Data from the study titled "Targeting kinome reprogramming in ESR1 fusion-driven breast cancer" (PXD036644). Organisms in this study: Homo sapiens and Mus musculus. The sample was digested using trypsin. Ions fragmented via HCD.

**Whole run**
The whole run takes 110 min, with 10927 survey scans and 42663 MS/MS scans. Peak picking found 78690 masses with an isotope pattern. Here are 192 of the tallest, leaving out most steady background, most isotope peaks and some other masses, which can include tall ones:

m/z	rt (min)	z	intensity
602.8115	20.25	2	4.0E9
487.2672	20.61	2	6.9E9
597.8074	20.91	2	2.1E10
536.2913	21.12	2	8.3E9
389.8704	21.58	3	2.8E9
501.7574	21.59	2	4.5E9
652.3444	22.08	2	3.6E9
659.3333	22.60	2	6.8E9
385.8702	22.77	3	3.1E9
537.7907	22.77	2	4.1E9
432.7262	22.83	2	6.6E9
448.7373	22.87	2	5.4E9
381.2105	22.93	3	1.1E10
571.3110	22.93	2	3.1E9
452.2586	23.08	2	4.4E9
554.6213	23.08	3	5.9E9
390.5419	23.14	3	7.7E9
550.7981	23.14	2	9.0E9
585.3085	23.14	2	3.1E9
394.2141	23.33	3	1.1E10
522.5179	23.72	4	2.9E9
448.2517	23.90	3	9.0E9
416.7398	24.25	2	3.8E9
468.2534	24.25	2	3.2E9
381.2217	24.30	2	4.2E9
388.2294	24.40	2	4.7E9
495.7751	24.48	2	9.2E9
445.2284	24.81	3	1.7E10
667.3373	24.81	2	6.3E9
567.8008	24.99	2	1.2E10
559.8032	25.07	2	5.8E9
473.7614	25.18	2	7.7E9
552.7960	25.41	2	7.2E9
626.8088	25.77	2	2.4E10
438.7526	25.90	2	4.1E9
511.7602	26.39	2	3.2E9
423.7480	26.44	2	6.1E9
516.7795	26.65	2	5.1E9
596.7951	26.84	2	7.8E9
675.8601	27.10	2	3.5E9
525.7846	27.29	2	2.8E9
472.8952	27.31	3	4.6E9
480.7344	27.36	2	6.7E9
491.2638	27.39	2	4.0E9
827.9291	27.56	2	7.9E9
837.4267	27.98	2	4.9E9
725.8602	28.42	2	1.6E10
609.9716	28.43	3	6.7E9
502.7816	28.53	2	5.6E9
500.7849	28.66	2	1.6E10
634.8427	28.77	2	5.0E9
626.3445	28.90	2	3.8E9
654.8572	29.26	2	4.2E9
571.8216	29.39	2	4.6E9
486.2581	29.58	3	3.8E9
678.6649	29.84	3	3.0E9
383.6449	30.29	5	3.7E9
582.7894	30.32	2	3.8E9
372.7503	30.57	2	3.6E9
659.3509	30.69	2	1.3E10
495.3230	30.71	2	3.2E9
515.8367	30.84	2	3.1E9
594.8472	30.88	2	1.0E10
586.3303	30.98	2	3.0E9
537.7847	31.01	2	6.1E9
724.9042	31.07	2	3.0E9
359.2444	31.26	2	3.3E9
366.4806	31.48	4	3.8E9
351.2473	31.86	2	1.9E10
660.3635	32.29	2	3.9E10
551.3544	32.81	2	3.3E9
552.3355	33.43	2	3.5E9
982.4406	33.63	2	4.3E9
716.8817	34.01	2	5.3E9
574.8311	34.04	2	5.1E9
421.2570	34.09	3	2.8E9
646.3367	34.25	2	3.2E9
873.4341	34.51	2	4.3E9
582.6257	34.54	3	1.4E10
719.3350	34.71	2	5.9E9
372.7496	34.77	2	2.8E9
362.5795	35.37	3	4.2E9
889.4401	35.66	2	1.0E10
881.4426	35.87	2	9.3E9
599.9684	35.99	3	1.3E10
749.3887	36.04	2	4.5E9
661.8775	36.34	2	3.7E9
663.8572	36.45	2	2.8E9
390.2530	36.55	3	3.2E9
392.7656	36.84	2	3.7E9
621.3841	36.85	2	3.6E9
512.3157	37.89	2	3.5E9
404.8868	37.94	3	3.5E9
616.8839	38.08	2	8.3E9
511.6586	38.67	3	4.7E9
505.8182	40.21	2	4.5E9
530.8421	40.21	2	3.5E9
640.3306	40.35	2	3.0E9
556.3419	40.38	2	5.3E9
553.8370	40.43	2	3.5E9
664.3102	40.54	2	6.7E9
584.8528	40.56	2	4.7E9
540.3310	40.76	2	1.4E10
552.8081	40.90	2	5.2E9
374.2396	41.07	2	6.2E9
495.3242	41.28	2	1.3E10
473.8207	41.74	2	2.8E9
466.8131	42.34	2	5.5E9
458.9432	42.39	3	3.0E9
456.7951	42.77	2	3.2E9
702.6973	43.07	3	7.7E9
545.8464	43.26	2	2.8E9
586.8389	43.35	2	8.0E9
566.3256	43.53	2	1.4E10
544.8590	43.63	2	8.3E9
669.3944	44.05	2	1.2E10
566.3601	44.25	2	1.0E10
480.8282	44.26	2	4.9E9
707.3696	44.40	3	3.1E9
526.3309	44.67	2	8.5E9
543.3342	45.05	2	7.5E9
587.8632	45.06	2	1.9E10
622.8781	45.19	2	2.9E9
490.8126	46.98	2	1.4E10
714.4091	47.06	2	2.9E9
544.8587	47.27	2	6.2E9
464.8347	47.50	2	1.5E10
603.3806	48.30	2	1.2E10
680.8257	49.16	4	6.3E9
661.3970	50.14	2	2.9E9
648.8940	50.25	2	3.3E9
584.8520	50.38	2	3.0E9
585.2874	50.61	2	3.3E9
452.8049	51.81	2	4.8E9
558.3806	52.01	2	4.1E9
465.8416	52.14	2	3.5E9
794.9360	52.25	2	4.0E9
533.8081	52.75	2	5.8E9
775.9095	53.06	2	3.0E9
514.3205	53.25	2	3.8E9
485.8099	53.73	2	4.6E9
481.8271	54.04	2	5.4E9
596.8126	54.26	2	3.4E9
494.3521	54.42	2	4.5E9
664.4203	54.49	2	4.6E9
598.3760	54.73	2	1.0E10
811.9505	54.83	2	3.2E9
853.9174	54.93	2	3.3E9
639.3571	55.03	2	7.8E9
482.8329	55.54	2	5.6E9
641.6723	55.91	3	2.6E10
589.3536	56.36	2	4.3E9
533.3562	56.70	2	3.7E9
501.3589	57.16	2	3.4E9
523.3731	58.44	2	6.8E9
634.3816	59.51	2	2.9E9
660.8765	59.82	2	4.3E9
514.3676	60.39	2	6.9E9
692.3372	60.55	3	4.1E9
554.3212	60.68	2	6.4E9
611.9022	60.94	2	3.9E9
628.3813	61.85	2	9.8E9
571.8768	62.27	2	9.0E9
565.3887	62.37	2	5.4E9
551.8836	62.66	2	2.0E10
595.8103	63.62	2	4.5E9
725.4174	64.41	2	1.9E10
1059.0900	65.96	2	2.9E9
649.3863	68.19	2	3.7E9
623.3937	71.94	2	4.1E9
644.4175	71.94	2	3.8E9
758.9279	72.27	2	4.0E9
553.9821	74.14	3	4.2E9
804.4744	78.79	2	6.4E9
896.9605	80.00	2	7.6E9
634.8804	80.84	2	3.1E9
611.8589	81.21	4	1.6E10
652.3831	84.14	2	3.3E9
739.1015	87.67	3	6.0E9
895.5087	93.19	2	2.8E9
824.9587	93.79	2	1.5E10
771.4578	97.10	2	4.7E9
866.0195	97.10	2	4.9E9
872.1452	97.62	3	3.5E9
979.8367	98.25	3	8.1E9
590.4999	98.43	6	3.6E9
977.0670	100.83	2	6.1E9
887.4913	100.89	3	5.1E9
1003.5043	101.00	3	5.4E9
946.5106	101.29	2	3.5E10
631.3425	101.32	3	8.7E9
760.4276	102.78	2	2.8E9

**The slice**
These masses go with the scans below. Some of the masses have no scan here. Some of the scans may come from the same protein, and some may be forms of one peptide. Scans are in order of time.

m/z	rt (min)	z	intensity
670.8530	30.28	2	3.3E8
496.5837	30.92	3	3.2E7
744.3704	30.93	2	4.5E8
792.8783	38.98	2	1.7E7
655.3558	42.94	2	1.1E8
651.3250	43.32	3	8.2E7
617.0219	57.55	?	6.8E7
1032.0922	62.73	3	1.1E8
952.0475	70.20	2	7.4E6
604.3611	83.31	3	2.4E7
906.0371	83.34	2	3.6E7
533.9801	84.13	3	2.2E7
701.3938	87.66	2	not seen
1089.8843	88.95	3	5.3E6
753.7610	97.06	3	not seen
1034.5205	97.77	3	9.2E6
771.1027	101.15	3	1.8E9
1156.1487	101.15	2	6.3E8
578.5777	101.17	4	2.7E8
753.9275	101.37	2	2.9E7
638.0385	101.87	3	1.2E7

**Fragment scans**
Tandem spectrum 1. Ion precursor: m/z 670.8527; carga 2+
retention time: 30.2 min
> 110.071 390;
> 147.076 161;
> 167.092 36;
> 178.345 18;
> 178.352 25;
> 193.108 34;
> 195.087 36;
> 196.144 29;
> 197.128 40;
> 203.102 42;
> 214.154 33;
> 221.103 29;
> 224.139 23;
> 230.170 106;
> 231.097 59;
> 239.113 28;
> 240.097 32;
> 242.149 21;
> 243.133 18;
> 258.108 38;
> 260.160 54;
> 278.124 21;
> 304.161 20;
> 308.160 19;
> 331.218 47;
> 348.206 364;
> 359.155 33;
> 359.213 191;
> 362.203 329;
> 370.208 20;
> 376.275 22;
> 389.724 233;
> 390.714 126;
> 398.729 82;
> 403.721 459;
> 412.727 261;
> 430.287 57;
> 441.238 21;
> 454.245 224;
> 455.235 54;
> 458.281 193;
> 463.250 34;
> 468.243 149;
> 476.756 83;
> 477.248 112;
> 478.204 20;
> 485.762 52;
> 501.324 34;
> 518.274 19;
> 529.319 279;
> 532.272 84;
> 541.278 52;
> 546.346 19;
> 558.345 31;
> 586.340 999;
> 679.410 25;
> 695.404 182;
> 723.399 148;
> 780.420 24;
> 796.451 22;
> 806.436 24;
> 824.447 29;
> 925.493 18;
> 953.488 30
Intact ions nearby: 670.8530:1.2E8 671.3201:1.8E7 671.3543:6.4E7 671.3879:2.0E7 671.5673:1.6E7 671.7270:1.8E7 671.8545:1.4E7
Peptide call: [+229.1629]-EVAGHTEQLQ (confident)
Protein: Keratin, type I cytoskeletal 19 (KRT19, P08727) (or a close relative)
Fragment ions: 147.076 [y1], 260.160 [y2], 359.213 [b1], 458.281 [b2], 529.319 [b3], 586.340 [b4], 723.399 [b5], 362.203 [b5^2], 824.447 [b6], 412.727 [b6^2], 953.488 [b7], 477.248 [b7^2], 541.278 [b8^2], 242.149 [y2-H2O], 243.133 [y2-NH3], 370.208 [y3-H2O], 806.436 [b6-H2O], 403.721 [b6-H2O^2], 468.243 [b7-H2O^2], 532.272 [b8-H2O^2], 331.218 [a1], 430.287 [a2], 501.324 [a3], 558.345 [a4], 695.404 [a5], 796.451 [a6], 925.493 [a7], 167.092 [internal GH-CO], 195.087 [internal GH], 203.102 [internal TE-CO], 221.103 [internal HT-H2O], 231.097 [internal TE], 239.113 [internal HT], 240.097 [internal EQ-H2O], 258.108 [internal EQ], 359.155 [internal TEQ], 110.071 [H immonium], 230.170 [intact tag]

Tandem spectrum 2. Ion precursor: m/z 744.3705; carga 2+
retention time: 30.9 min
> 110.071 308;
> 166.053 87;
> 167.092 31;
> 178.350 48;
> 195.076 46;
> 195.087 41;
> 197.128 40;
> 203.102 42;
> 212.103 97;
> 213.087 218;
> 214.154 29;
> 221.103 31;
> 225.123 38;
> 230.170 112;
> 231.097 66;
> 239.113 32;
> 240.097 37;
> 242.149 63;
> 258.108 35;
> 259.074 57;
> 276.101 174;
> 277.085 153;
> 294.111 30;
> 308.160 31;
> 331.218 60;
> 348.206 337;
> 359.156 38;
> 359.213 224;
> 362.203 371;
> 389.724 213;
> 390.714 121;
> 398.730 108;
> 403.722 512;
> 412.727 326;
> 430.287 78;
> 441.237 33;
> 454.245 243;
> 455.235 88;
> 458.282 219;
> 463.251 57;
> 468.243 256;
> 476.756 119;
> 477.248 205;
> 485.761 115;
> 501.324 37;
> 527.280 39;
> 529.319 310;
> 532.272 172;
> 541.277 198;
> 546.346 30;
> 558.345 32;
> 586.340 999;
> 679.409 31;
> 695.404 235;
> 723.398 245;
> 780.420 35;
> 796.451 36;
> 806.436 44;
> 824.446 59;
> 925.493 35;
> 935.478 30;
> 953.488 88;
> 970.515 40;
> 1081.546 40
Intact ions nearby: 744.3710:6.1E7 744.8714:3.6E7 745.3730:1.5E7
Relative to scan 1, the neutral mass is about 147.04 Da heavier. Recurring here: that scan's b4, b5, b5^2, b6, b6^2, b7, b7^2 and b8^2. Moved by the same mass: that scan's y1 to 294.111 (y2 here).
Peptide call: [+229.1629]-EVAGHTEQLQM[+15.9949] (confident)
Protein: Keratin, type I cytoskeletal 19 (KRT19, P08727) (or a close relative)
Fragment ions: 166.053 [y1], 294.111 [y2], 359.213 [b1], 458.282 [b2], 529.319 [b3], 586.340 [b4], 723.398 [b5], 362.203 [b5^2], 824.446 [b6], 412.727 [b6^2], 953.488 [b7], 477.248 [b7^2], 1081.546 [b8], 541.277 [b8^2], 276.101 [y2-H2O], 277.085 [y2-NH3], 806.436 [b6-H2O], 403.722 [b6-H2O^2], 935.478 [b7-H2O], 468.243 [b7-H2O^2], 532.272 [b8-H2O^2], 331.218 [a1], 430.287 [a2], 501.324 [a3], 558.345 [a4], 695.404 [a5], 796.451 [a6], 925.493 [a7], 167.092 [internal GH-CO], 195.087 [internal GH], 203.102 [internal TE-CO], 213.087 [internal TE-H2O], 214.154 [internal QL-CO], 221.103 [internal HT-H2O], 231.097 [internal TE], 239.113 [internal HT], 240.097 [internal EQ-H2O], 242.149 [internal QL], 258.108 [internal EQ], 359.156 [internal TEQ], 110.071 [H immonium], 230.170 [intact tag]

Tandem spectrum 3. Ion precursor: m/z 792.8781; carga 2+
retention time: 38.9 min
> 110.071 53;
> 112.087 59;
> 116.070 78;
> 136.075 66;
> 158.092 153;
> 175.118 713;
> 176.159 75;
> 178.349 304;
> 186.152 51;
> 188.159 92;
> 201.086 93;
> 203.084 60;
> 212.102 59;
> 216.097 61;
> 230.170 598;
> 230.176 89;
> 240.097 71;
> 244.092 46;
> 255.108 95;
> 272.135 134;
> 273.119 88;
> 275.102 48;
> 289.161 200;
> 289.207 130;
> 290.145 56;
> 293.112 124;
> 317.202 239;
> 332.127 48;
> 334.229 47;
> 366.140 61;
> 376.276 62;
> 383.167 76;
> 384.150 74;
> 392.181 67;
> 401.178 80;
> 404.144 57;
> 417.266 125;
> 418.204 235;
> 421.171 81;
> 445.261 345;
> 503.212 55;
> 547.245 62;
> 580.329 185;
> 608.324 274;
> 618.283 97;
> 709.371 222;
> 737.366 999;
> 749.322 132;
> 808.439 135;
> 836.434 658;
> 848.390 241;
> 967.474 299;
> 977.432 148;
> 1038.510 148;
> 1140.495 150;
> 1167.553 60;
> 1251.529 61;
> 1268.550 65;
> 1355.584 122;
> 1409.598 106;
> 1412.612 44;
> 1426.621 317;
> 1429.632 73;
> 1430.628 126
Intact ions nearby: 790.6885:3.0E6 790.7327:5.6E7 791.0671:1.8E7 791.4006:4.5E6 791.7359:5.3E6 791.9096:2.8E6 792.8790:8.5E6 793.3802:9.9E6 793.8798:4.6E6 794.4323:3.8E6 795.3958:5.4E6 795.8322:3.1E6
Peptide call: [+229.1629]-SQYEVMAEQN[+0.9840]R (probable); alternatively [+229.1629]-SQYEVMAEQ[+0.9840]NR (unlikely)
Protein: Keratin, type I cytoskeletal 19 (KRT19, P08727) (or a close relative)
Fragment ions (first sequence): 175.118 [y1], 290.145 [y2], 418.204 [y3], 547.245 [y4], 618.283 [y5], 749.322 [y6], 848.390 [y7], 977.432 [y8], 1140.495 [y9], 1268.550 [y10], 317.202 [b1], 445.261 [b2], 608.324 [b3], 737.366 [b4], 836.434 [b5], 967.474 [b6], 1038.510 [b7], 1167.553 [b8], 158.092 [y1-NH3], 272.135 [y2-H2O], 273.119 [y2-NH3], 401.178 [y3-NH3], 1251.529 [y10-NH3], 289.207 [a1], 417.266 [a2], 580.329 [a3], 709.371 [a4], 808.439 [a5], 201.086 [internal AE], 203.084 [internal MA], 216.097 [internal QN[+0.9840]-CO], 244.092 [internal QN[+0.9840]], 275.102 [internal YE-H2O], 293.112 [internal YE], 332.127 [internal MAE], 392.181 [internal YEV], 421.171 [internal QYE], 112.087 [R-NH3 immonium], 136.075 [Y immonium], 230.170 [intact tag]

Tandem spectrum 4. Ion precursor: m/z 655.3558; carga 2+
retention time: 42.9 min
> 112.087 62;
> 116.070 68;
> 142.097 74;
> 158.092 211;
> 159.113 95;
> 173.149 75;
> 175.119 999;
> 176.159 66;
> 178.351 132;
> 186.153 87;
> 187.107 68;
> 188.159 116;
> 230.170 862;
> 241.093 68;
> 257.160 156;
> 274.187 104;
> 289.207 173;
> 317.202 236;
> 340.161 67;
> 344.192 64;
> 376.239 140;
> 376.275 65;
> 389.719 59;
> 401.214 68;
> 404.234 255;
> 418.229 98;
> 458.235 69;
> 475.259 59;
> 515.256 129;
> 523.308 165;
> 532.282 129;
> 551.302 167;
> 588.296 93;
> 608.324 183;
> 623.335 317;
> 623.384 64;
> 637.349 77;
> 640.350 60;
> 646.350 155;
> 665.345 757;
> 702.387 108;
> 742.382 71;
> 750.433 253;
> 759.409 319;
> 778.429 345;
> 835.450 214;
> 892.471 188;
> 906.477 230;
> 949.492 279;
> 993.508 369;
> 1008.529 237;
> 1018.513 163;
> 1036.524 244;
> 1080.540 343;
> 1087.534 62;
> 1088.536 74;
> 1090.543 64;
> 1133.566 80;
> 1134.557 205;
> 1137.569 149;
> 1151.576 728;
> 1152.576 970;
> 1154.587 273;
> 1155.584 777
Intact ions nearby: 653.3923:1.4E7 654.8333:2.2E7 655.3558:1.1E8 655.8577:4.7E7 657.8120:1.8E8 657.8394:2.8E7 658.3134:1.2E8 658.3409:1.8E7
Peptide call: [+229.1629]-SSFGGLGGGSVR (confident)
Protein: Keratin, type I cytoskeletal 19 (KRT19, P08727) (or a close relative)
Fragment ions: 175.119 [y1], 274.187 [y2], 475.259 [y5], 532.282 [y6], 702.387 [y8], 759.409 [y9], 906.477 [y10], 993.508 [y11], 317.202 [b1], 404.234 [b2], 551.302 [b3], 608.324 [b4], 665.345 [b5], 778.429 [b6], 835.450 [b7], 892.471 [b8], 949.492 [b9], 1036.524 [b10], 158.092 [y1-NH3], 257.160 [y2-NH3], 344.192 [y3-NH3], 401.214 [y4-NH3], 458.235 [y5-NH3], 515.256 [y6-NH3], 742.382 [y9-NH3], 1018.513 [b10-H2O], 289.207 [a1], 376.239 [a2], 523.308 [a3], 637.349 [a5], 750.433 [a6], 1008.529 [a10], 646.350 [parent-H2O^2], 159.113 [internal SV-CO], 187.107 [internal SV], 112.087 [R-NH3 immonium], 230.170 [intact tag]

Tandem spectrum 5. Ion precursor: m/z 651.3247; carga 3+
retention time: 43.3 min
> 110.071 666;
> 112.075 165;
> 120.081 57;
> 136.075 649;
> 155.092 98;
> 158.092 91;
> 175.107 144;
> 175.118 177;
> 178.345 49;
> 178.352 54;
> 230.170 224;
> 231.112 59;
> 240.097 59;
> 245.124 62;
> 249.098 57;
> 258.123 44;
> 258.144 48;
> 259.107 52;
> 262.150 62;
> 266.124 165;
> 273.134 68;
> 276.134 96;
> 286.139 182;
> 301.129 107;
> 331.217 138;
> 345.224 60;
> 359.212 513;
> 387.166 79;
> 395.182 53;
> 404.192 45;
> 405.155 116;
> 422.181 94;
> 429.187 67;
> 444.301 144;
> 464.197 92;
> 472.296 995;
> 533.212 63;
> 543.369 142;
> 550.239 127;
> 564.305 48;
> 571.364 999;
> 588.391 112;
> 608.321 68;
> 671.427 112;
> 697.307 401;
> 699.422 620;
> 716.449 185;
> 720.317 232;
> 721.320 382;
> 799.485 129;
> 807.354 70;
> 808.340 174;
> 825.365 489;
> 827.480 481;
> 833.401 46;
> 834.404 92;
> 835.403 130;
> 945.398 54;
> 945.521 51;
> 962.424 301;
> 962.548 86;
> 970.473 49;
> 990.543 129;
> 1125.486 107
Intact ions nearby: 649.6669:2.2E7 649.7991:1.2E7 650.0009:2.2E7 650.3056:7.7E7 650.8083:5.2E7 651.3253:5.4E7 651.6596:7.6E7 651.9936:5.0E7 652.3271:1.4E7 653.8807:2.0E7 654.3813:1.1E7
Peptide call: [+229.1629]-ELVQQYHQFQC[+57.0215]SR (confident)
Protein: BRISC and BRCA1-A complex member 2 (BABAM2, Q9NXR7)
Fragment ions: 175.118 [y1], 262.150 [y2], 422.181 [y3], 550.239 [y4], 697.307 [y5], 825.365 [y6], 962.424 [y7], 1125.486 [y8], 359.212 [b1], 472.296 [b2], 571.364 [b3], 699.422 [b4], 827.480 [b5], 990.543 [b6], 564.305 [b7^2], 158.092 [y1-NH3], 245.124 [y2-NH3], 405.155 [y3-NH3], 533.212 [y4-NH3], 807.354 [y6-H2O], 808.340 [y6-NH3], 945.398 [y7-NH3], 331.217 [a1], 444.301 [a2], 543.369 [a3], 671.427 [a4], 799.485 [a5], 962.548 [a6], 266.124 [internal HQ], 273.134 [internal YH-CO], 276.134 [internal QF], 301.129 [internal YH], 404.192 [internal QFQ], 429.187 [internal QYH], 110.071 [H immonium], 120.081 [F immonium], 136.075 [Y immonium], 230.170 [intact tag]

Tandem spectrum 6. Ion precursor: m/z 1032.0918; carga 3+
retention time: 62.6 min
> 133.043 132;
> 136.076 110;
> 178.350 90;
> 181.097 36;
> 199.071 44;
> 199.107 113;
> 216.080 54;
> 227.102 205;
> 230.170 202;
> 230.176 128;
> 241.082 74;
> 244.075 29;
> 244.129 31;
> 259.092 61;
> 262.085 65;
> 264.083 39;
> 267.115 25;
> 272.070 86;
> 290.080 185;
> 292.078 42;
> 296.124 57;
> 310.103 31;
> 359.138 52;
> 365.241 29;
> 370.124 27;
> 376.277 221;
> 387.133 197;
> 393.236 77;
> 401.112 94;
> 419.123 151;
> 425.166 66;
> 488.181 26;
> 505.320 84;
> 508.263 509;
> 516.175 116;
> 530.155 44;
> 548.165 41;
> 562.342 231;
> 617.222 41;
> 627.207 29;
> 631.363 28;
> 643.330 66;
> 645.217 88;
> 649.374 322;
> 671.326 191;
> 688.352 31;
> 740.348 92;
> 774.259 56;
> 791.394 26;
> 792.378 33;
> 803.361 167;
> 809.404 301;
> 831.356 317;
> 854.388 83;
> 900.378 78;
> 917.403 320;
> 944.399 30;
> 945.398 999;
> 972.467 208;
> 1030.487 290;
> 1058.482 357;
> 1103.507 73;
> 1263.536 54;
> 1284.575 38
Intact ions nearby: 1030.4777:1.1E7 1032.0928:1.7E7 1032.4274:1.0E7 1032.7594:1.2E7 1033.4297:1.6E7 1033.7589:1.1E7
Peptide call: [+229.1629]-YDYC[+57.0215]NIPEC[+57.0215]EEEC[+57.0215]MYC[+57.0215]SGEK[+229.1629] (confident)
Protein: Plasminogen (Plg, P20918, Mus musculus)
Fragment ions: 376.277 [y1], 505.320 [y2], 562.342 [y3], 649.374 [y4], 809.404 [y5], 972.467 [y6], 1103.507 [y7], 1263.536 [y8], 393.236 [b1], 508.263 [b2], 671.326 [b3], 831.356 [b4], 945.398 [b5], 1058.482 [b6], 1284.575 [b8], 631.363 [y4-H2O], 791.394 [y5-H2O], 792.378 [y5-NH3], 365.241 [a1], 643.330 [a3], 803.361 [a4], 917.403 [a5], 1030.487 [a6], 199.107 [internal PE-CO], 227.102 [internal PE], 241.082 [internal EE-H2O], 259.092 [internal EE], 262.085 [internal EC[+57.0215]-CO], 264.083 [internal C[+57.0215]M-CO], 272.070 [internal EC[+57.0215]-H2O], 290.080 [internal EC[+57.0215]], 292.078 [internal C[+57.0215]M], 387.133 [internal PEC[+57.0215]], 401.112 [internal EC[+57.0215]E-H2O], 419.123 [internal EC[+57.0215]E], 516.175 [internal PEC[+57.0215]E], 548.165 [internal EC[+57.0215]EE], 645.217 [internal PEC[+57.0215]EE], 774.259 [internal PEC[+57.0215]EEE], 133.043 [C(cam) immonium], 136.076 [Y immonium], 230.170 [intact tag]

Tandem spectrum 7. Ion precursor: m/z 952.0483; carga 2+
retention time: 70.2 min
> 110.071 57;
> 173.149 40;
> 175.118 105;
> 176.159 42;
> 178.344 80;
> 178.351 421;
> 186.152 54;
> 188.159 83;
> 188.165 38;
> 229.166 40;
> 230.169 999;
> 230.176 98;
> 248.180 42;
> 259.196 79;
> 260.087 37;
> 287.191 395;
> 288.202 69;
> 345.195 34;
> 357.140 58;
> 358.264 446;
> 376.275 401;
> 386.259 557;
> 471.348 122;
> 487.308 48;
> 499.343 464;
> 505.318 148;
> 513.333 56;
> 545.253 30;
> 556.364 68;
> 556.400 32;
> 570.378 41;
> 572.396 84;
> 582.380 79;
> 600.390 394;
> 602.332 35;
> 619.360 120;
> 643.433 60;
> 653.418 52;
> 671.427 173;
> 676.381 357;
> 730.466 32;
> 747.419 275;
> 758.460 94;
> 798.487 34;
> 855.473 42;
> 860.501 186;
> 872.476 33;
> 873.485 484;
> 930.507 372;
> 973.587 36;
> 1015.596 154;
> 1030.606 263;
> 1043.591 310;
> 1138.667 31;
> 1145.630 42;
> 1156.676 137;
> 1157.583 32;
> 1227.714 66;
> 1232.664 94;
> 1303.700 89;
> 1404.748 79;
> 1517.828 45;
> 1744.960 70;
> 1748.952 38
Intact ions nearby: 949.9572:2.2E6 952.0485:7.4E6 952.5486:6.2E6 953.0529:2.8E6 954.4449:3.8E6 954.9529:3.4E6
Peptide call: [+229.1629]-GVLTASDGLLAGNEK[+229.1629] (confident)
Protein: Keratin, type I cytoskeletal 19 (KRT19, P08727) (or a close relative)
Fragment ions: 376.275 [y1], 505.318 [y2], 619.360 [y3], 676.381 [y4], 747.419 [y5], 860.501 [y6], 973.587 [y7], 1030.606 [y8], 1145.630 [y9], 1232.664 [y10], 1303.700 [y11], 1404.748 [y12], 1517.828 [y13], 287.191 [b1], 386.259 [b2], 499.343 [b3], 600.390 [b4], 671.427 [b5], 758.460 [b6], 873.485 [b7], 930.507 [b8], 1043.591 [b9], 1156.676 [b10], 1227.714 [b11], 487.308 [y2-H2O], 602.332 [y3-NH3], 582.380 [b4-H2O], 653.418 [b5-H2O], 855.473 [b7-H2O], 1138.667 [b10-H2O], 259.196 [a1], 358.264 [a2], 471.348 [a3], 572.396 [a4], 643.433 [a5], 730.466 [a6], 1015.596 [a9], 260.087 [internal SDG], 230.169 [intact tag]

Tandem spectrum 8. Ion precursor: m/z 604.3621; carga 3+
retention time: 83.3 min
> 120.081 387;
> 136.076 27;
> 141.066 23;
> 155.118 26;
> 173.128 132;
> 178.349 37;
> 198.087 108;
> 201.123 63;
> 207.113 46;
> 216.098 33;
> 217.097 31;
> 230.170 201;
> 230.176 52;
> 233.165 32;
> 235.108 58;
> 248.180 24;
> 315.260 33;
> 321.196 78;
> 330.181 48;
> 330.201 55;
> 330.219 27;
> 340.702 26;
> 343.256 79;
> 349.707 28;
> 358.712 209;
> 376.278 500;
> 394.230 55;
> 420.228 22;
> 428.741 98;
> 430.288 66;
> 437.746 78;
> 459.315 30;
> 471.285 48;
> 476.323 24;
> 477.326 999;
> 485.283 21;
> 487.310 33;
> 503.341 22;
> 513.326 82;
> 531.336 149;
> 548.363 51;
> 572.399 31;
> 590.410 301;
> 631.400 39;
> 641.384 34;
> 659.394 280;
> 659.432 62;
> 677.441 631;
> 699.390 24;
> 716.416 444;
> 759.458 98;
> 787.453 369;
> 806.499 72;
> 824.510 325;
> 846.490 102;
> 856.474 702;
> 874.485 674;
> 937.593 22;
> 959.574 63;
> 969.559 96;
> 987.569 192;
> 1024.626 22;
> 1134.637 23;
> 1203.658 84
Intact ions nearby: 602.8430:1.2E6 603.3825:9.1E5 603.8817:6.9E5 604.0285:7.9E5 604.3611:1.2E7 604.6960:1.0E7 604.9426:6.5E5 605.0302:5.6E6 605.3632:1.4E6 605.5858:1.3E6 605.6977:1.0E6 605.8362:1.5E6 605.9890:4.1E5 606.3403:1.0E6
Peptide call: [+229.1629]-ISTQGASLFSLTK[+229.1629] (confident)
Protein: Plasminogen (Plg, P20918, Mus musculus)
Fragment ions: 376.278 [y1], 477.326 [y2], 590.410 [y3], 677.441 [y4], 824.510 [y5], 937.593 [y6], 1024.626 [y7], 343.256 [b1], 430.288 [b2], 531.336 [b3], 659.394 [b4], 716.416 [b5], 787.453 [b6], 874.485 [b7], 987.569 [b8], 1134.637 [b9], 459.315 [y2-H2O], 572.399 [y3-H2O], 659.432 [y4-H2O], 330.219 [y4-H2O^2], 806.499 [y5-H2O], 513.326 [b3-H2O], 641.384 [b4-H2O], 699.390 [b5-NH3], 856.474 [b7-H2O], 969.559 [b8-H2O], 1203.658 [b10-H2O], 315.260 [a1], 503.341 [a3], 631.400 [a4], 759.458 [a6], 846.490 [a7], 959.574 [a8], 173.128 [internal SL-CO], 198.087 [internal GAS-H2O], 201.123 [internal SL], 207.113 [internal FS-CO], 216.098 [internal GAS], 217.097 [internal FS-H2O], 235.108 [internal FS], 120.081 [F immonium], 230.170 [intact tag]

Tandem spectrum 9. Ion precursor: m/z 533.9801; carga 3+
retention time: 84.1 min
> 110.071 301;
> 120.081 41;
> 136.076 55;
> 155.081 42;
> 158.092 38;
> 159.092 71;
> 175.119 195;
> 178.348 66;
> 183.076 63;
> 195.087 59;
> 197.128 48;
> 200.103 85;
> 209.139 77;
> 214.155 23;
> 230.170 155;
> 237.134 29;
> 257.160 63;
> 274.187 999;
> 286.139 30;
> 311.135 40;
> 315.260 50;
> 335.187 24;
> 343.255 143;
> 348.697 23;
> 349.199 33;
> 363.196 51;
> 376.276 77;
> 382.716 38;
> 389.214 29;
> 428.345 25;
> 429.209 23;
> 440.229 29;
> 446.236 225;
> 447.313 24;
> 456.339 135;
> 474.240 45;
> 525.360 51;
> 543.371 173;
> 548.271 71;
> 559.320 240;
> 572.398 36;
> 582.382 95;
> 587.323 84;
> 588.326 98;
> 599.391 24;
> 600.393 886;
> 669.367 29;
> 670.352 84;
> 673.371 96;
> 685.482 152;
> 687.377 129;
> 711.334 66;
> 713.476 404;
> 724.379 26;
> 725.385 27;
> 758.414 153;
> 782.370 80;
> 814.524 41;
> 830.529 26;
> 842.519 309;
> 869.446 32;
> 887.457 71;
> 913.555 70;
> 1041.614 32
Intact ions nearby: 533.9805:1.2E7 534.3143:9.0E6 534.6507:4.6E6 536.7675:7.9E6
Peptide call: [+229.1629]-LISGIEAQLGDVR (confident)
Protein: Keratin, type I cytoskeletal 19 (KRT19, P08727) (or a close relative)
Fragment ions: 175.119 [y1], 274.187 [y2], 389.214 [y3], 446.236 [y4], 559.320 [y5], 687.377 [y6], 758.414 [y7], 887.457 [y8], 343.255 [b1], 456.339 [b2], 543.371 [b3], 600.393 [b4], 713.476 [b5], 842.519 [b6], 913.555 [b7], 1041.614 [b8], 158.092 [y1-NH3], 257.160 [y2-NH3], 429.209 [y4-NH3], 669.367 [y6-H2O], 670.352 [y6-NH3], 335.187 [y6-H2O^2], 869.446 [y8-H2O], 525.360 [b3-H2O], 582.382 [b4-H2O], 315.260 [a1], 428.345 [a2], 572.398 [a4], 685.482 [a5], 814.524 [a6], 200.103 [internal AQ], 286.139 [internal LGD], 230.170 [intact tag]

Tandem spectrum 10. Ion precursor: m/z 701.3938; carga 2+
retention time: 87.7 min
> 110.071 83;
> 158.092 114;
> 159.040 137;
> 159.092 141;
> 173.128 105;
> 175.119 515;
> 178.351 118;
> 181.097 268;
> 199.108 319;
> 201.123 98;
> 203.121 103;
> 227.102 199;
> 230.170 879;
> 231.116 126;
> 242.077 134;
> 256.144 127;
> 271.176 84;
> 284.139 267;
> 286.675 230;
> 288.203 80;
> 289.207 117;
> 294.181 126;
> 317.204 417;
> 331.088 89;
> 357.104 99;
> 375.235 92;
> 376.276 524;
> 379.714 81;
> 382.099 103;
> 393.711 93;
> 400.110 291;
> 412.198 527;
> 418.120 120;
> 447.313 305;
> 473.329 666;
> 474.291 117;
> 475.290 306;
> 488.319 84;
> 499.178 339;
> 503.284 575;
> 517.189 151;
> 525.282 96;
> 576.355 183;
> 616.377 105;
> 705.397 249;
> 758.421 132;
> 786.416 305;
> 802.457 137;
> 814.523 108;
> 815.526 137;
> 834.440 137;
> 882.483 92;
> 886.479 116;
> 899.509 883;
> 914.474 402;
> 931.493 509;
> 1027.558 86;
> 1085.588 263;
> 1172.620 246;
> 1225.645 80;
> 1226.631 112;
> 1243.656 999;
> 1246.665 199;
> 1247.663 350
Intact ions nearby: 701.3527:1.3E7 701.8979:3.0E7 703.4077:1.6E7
Peptide call: [+229.1629]-SWPWQISLR (confident)
Protein: Plasminogen (Plg, P20918, Mus musculus)
Fragment ions: 175.119 [y1], 288.203 [y2], 375.235 [y3], 488.319 [y4], 616.377 [y5], 802.457 [y6], 899.509 [y7], 1085.588 [y8], 317.204 [b1], 503.284 [b2], 786.416 [b4], 914.474 [b5], 1027.558 [b6], 158.092 [y1-NH3], 271.176 [y2-NH3], 882.483 [y7-NH3], 289.207 [a1], 475.290 [a2], 758.421 [a4], 886.479 [a5], 412.198 [internal PWQ], 525.282 [internal PWQI], 159.092 [W immonium], 230.170 [intact tag]

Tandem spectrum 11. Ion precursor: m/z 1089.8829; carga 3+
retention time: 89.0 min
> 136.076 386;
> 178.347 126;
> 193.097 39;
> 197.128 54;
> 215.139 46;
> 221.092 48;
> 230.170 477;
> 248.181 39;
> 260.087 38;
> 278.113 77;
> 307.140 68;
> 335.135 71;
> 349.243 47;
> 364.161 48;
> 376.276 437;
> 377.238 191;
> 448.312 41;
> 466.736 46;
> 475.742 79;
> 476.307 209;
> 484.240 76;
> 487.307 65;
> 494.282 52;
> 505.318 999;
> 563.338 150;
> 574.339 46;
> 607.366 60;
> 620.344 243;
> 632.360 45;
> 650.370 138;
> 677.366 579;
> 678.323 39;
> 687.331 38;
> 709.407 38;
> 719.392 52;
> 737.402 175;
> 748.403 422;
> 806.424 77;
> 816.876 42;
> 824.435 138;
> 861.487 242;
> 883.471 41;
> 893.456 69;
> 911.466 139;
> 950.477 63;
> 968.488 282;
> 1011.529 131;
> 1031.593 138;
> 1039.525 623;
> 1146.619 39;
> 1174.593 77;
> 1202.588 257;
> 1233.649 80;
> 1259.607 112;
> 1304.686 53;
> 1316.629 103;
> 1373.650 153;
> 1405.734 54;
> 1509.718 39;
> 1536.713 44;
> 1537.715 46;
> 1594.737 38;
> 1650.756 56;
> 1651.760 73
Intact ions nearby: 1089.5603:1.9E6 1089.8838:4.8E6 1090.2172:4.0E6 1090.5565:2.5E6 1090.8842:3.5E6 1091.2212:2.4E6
Peptide call: [+229.1629]-FVSSSSSGAYGGGYGGVLTASDGLLAGN[+0.9840]EK[+229.1629] (confident)
Protein: Keratin, type I cytoskeletal 19 (KRT19, P08727) (or a close relative)
Fragment ions: 376.276 [y1], 505.318 [y2], 620.344 [y3], 677.366 [y4], 748.403 [y5], 861.487 [y6], 1031.593 [y8], 1146.619 [y9], 1233.649 [y10], 1304.686 [y11], 1405.734 [y12], 377.238 [b1], 476.307 [b2], 563.338 [b3], 650.370 [b4], 737.402 [b5], 824.435 [b6], 911.466 [b7], 968.488 [b8], 1039.525 [b9], 1202.588 [b10], 1259.607 [b11], 1316.629 [b12], 1373.650 [b13], 1536.713 [b14], 1650.756 [b16], 487.307 [y2-H2O], 632.360 [b4-H2O], 719.392 [b5-H2O], 806.424 [b6-H2O], 893.456 [b7-H2O], 950.477 [b8-H2O], 349.243 [a1], 448.312 [a2], 709.407 [a5], 883.471 [a7], 1011.529 [a9], 1174.593 [a10], 193.097 [internal YG-CO], 197.128 [internal LT-H2O], 215.139 [internal LT], 221.092 [internal YG], 260.087 [internal SDG], 278.113 [internal YGG], 335.135 [internal YGGG], 136.076 [Y immonium], 230.170 [intact tag], 1537.715 [b14 iso1], 1651.760 [b16 iso1]

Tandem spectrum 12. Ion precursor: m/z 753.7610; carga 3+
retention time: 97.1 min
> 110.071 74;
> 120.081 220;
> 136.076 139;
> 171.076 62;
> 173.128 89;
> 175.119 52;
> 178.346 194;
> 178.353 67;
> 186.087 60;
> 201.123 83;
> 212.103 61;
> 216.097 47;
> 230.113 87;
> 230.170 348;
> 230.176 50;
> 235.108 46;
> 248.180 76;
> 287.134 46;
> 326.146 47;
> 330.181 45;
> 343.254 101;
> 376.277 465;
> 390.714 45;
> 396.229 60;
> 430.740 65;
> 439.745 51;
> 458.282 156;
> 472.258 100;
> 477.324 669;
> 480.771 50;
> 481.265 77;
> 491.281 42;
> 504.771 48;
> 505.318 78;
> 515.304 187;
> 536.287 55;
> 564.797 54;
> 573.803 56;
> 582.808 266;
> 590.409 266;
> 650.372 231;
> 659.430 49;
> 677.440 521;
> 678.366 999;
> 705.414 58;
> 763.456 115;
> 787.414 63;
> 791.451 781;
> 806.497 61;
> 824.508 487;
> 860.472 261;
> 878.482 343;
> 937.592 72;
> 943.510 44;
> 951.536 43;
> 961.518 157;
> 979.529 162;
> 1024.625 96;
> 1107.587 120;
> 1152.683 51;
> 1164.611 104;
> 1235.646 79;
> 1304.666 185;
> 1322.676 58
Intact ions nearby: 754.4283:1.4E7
Relative to scan 8, the neutral mass is about 448.20 Da heavier. The peaks in common include scan 8's b1, y1, y2, y3, y4, y5, y6 and y7. Shifted by that mass: scan 8's b2 to 878.482 (b6 here), b3 to 979.529 (b7 here), b4 to 1107.587 (b8 here), b5 to 1164.611 (b9 here), b6 to 1235.646 (b10 here).
Peptide call: [+229.1629]-LDGYISTQGASLFSLTK[+229.1629] (confident)
Protein: Plasminogen (Plg, P20918, Mus musculus)
Fragment ions: 376.277 [y1], 477.324 [y2], 590.409 [y3], 677.440 [y4], 824.508 [y5], 937.592 [y6], 1024.625 [y7], 1152.683 [y9], 343.254 [b1], 458.282 [b2], 515.304 [b3], 678.366 [b4], 791.451 [b5], 878.482 [b6], 979.529 [b7], 1107.587 [b8], 1164.611 [b9], 1235.646 [b10], 1322.676 [b11], 659.430 [y4-H2O], 806.497 [y5-H2O], 860.472 [b6-H2O], 961.518 [b7-H2O], 1304.666 [b11-H2O], 650.372 [a4], 763.456 [a5], 951.536 [a7], 173.128 [internal IS-CO], 186.087 [internal QG], 201.123 [internal IS], 212.103 [internal TQ-H2O], 216.097 [internal GAS], 230.113 [internal TQ], 235.108 [internal FS], 287.134 [internal TQG], 120.081 [F immonium], 136.076 [Y immonium], 230.170 [intact tag]

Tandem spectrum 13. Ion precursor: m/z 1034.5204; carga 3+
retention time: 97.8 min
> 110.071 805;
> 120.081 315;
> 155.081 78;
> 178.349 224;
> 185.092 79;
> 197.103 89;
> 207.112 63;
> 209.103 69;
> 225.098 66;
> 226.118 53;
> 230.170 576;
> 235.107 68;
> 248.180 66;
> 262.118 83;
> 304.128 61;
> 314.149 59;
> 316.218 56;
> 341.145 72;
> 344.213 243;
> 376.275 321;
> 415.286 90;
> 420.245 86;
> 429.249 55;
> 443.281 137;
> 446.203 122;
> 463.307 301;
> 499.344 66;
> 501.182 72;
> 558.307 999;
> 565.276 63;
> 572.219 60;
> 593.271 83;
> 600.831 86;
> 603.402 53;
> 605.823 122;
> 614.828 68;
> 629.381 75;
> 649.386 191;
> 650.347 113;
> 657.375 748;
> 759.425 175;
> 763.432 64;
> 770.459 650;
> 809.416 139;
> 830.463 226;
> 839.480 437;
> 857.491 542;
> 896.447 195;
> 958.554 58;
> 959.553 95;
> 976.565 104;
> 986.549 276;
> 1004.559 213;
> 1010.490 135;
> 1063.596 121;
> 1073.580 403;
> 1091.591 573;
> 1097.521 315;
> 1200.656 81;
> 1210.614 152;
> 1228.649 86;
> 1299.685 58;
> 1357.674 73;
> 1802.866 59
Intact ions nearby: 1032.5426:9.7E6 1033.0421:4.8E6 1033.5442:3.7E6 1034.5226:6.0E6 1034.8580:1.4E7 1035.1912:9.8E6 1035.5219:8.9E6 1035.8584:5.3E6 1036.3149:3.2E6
Peptide call: [+229.1629]-NVDVLSFSHAPSFNFLSNSC[+57.0215]WSK[+229.1629] (confident)
Protein: F-box only protein 30 (FBXO30, Q8TB52)
Fragment ions: 376.275 [y1], 463.307 [y2], 649.386 [y3], 809.416 [y4], 896.447 [y5], 1010.490 [y6], 1097.521 [y7], 1210.614 [y8], 1357.674 [y9], 1802.866 [y13], 344.213 [b1], 443.281 [b2], 558.307 [b3], 657.375 [b4], 770.459 [b5], 857.491 [b6], 1004.559 [b7], 1091.591 [b8], 1228.649 [b9], 614.828 [b9^2], 1299.685 [b10], 650.347 [b10^2], 839.480 [b6-H2O], 986.549 [b7-H2O], 1073.580 [b8-H2O], 605.823 [b9-H2O^2], 316.218 [a1], 415.286 [a2], 629.381 [a4], 976.565 [a7], 1063.596 [a8], 1200.656 [a9], 185.092 [internal PS], 197.103 [internal SH-CO], 207.112 [internal SF-CO], 209.103 [internal HA], 225.098 [internal SH], 235.107 [internal SF], 262.118 [internal FN], 446.203 [internal PSFN], 593.271 [internal PSFNF], 110.071 [H immonium], 120.081 [F immonium], 230.170 [intact tag]

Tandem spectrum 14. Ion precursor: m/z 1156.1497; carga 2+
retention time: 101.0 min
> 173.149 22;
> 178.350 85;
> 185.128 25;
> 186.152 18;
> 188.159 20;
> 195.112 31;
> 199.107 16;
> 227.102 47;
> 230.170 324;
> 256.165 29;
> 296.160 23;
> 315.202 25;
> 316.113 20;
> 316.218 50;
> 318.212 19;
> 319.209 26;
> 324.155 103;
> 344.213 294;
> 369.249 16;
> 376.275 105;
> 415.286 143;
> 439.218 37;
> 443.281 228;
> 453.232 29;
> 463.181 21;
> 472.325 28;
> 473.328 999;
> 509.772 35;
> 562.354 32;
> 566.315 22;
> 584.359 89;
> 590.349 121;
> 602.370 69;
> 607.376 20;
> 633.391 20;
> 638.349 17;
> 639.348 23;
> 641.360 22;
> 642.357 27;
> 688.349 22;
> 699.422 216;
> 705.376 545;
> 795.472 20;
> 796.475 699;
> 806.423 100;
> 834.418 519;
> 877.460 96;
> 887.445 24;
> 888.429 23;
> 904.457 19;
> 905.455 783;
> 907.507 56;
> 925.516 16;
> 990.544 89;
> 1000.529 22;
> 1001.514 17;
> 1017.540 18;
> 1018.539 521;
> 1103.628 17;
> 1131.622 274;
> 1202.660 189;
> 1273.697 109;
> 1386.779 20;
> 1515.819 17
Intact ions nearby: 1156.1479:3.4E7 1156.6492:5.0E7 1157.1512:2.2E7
Peptide call: [+229.1629]-NVFDEAILAALEPPEPK[+229.1629] (confident)
Protein: Cell division control protein 42 homolog (CDC42, P60953)
Fragment ions: 376.275 [y1], 473.328 [y2], 602.370 [y3], 699.422 [y4], 796.475 [y5], 925.516 [y6], 344.213 [b1], 443.281 [b2], 590.349 [b3], 705.376 [b4], 834.418 [b5], 905.455 [b6], 1018.539 [b7], 1131.622 [b8], 1202.660 [b9], 1273.697 [b10], 1386.779 [b11], 1515.819 [b12], 584.359 [y3-H2O], 907.507 [y6-H2O], 688.349 [b4-NH3], 887.445 [b6-H2O], 888.429 [b6-NH3], 1000.529 [b7-H2O], 1001.514 [b7-NH3], 316.218 [a1], 415.286 [a2], 562.354 [a3], 806.423 [a5], 877.460 [a6], 990.544 [a7], 1103.628 [a8], 185.128 [internal AI], 195.112 [internal PP], 199.107 [internal EP-CO], 227.102 [internal EP], 256.165 [internal LAA], 316.113 [internal DEA], 324.155 [internal EPP], 369.249 [internal AILA], 463.181 [internal FDEA], 230.170 [intact tag]

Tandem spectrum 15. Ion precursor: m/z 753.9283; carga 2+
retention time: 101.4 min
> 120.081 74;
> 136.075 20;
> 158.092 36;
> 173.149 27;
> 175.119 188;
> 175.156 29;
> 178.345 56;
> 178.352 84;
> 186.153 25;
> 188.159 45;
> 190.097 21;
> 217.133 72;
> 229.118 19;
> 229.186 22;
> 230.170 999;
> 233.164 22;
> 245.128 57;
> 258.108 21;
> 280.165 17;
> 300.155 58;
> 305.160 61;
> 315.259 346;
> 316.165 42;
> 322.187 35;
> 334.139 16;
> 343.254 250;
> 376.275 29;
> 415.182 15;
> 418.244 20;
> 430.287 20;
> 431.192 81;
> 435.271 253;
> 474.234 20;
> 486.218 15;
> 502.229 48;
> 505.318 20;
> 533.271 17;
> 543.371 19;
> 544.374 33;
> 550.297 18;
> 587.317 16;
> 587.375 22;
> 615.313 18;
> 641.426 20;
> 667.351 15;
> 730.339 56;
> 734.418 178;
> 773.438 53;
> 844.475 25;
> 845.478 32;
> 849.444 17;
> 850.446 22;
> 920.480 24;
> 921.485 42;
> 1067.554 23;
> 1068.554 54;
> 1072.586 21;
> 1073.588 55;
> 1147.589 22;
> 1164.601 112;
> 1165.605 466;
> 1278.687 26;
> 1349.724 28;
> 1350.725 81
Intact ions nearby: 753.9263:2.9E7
Peptide call: [+229.1629]-IPFADALDLFR (confident)
Protein: DNA primase large subunit (PRIM2, P49643)
Fragment ions: 175.119 [y1], 322.187 [y2], 435.271 [y3], 550.297 [y4], 734.418 [y6], 849.444 [y7], 920.480 [y8], 1067.554 [y9], 1164.601 [y10], 343.254 [b1], 587.375 [b3], 773.438 [b5], 844.475 [b6], 1072.586 [b8], 158.092 [y1-NH3], 305.160 [y2-NH3], 418.244 [y3-NH3], 533.271 [y4-NH3], 315.259 [a1], 258.108 [internal ADA], 300.155 [internal DAL], 316.165 [internal PFA], 334.139 [internal FAD], 415.182 [internal DALD], 431.192 [internal PFAD], 502.229 [internal PFADA], 615.313 [internal PFADAL], 120.081 [F immonium], 230.170 [intact tag]

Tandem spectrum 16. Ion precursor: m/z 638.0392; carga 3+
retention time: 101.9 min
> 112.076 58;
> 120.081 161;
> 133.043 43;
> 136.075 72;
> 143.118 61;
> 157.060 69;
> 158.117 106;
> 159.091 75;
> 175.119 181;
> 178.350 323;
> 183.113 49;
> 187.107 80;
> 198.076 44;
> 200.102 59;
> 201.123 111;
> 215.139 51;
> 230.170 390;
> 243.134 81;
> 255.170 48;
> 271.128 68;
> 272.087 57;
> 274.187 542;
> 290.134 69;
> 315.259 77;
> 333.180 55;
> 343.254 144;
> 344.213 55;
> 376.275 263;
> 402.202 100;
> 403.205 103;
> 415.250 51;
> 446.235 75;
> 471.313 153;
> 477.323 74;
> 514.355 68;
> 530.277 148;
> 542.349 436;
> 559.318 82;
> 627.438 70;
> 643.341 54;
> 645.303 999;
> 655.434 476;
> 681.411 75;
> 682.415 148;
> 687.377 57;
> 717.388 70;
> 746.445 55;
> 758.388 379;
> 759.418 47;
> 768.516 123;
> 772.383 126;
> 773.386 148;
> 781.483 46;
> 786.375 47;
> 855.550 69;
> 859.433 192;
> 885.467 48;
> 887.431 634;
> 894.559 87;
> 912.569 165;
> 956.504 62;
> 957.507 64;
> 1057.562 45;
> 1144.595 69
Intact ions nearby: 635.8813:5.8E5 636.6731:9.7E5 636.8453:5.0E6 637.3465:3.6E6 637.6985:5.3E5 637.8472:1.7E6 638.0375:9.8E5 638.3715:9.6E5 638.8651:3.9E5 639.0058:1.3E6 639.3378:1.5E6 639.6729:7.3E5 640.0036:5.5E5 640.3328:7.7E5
Against scan 9, this peptide measures about 312.18 Da heavier. Recurring here: scan 9's b1, y1, y2, y4, y5 and y6. Moved by the same mass: that scan's b2 to 768.516 (b5 here), b3 to 855.550 (b6 here), b4 to 912.569 (b7 here).
Peptide call: [+229.1629]-IQALISGIEAQLGDVR (confident)
Protein: Keratin, type I cytoskeletal 19 (KRT19, P08727) (or a close relative)
Fragment ions: 175.119 [y1], 274.187 [y2], 446.235 [y4], 559.318 [y5], 687.377 [y6], 1057.562 [y10], 1144.595 [y11], 343.254 [b1], 471.313 [b2], 542.349 [b3], 655.434 [b4], 768.516 [b5], 855.550 [b6], 912.569 [b7], 894.559 [b7-H2O], 315.259 [a1], 514.355 [a3], 627.438 [a4], 230.170 [intact tag]

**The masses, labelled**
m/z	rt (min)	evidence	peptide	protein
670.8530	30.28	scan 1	[+229.1629]-EVAGHTEQLQ	KRT19 (or a close relative)
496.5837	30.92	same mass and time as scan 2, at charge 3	[+229.1629]-EVAGHTEQLQM[+15.9949]	KRT19 (or a close relative)
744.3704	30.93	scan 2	[+229.1629]-EVAGHTEQLQM[+15.9949]	KRT19 (or a close relative)
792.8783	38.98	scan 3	[+229.1629]-SQYEVMAEQN[+0.9840]R (site uncertain)	KRT19 (or a close relative)
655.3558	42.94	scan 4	[+229.1629]-SSFGGLGGGSVR	KRT19 (or a close relative)
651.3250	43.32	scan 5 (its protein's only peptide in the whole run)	[+229.1629]-ELVQQYHQFQC[+57.0215]SR	BABAM2 (rests on one peptide)
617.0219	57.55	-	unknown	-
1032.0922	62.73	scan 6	[+229.1629]-YDYC[+57.0215]NIPEC[+57.0215]EEEC[+57.0215]MYC[+57.0215]SGEK[+229.1629]	Plg
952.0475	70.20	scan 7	[+229.1629]-GVLTASDGLLAGNEK[+229.1629]	KRT19 (or a close relative)
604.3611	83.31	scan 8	[+229.1629]-ISTQGASLFSLTK[+229.1629]	Plg
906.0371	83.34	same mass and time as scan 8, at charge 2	[+229.1629]-ISTQGASLFSLTK[+229.1629]	Plg
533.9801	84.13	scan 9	[+229.1629]-LISGIEAQLGDVR	KRT19 (or a close relative)
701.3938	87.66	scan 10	[+229.1629]-SWPWQISLR	Plg
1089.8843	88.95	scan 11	[+229.1629]-FVSSSSSGAYGGGYGGVLTASDGLLAGN[+0.9840]EK[+229.1629]	KRT19 (or a close relative)
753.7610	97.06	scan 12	[+229.1629]-LDGYISTQGASLFSLTK[+229.1629]	Plg
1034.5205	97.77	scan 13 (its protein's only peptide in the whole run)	[+229.1629]-NVDVLSFSHAPSFNFLSNSC[+57.0215]WSK[+229.1629]	FBXO30 (rests on one peptide)
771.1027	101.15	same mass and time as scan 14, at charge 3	[+229.1629]-NVFDEAILAALEPPEPK[+229.1629]	CDC42
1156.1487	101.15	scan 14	[+229.1629]-NVFDEAILAALEPPEPK[+229.1629]	CDC42
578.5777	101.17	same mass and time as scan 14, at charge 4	[+229.1629]-NVFDEAILAALEPPEPK[+229.1629]	CDC42
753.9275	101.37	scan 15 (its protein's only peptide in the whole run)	[+229.1629]-IPFADALDLFR	PRIM2 (rests on one peptide)
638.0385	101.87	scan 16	[+229.1629]-IQALISGIEAQLGDVR	KRT19 (or a close relative)

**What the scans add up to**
- Scans 1, 2, 3, 4, 7, 9, 11 and 16: 8 peptides of Keratin, type I cytoskeletal 19 (KRT19, P08727). These scans cover residues 13-24, 52-81, 254-264, 281-291 and 338-353 of its 400 residues.
- Scans 6, 8, 10 and 12: 4 peptides of Plasminogen (Plg, P20918, Mus musculus). These scans cover residues 22-38, 173-192 and 592-600 of its 812 residues.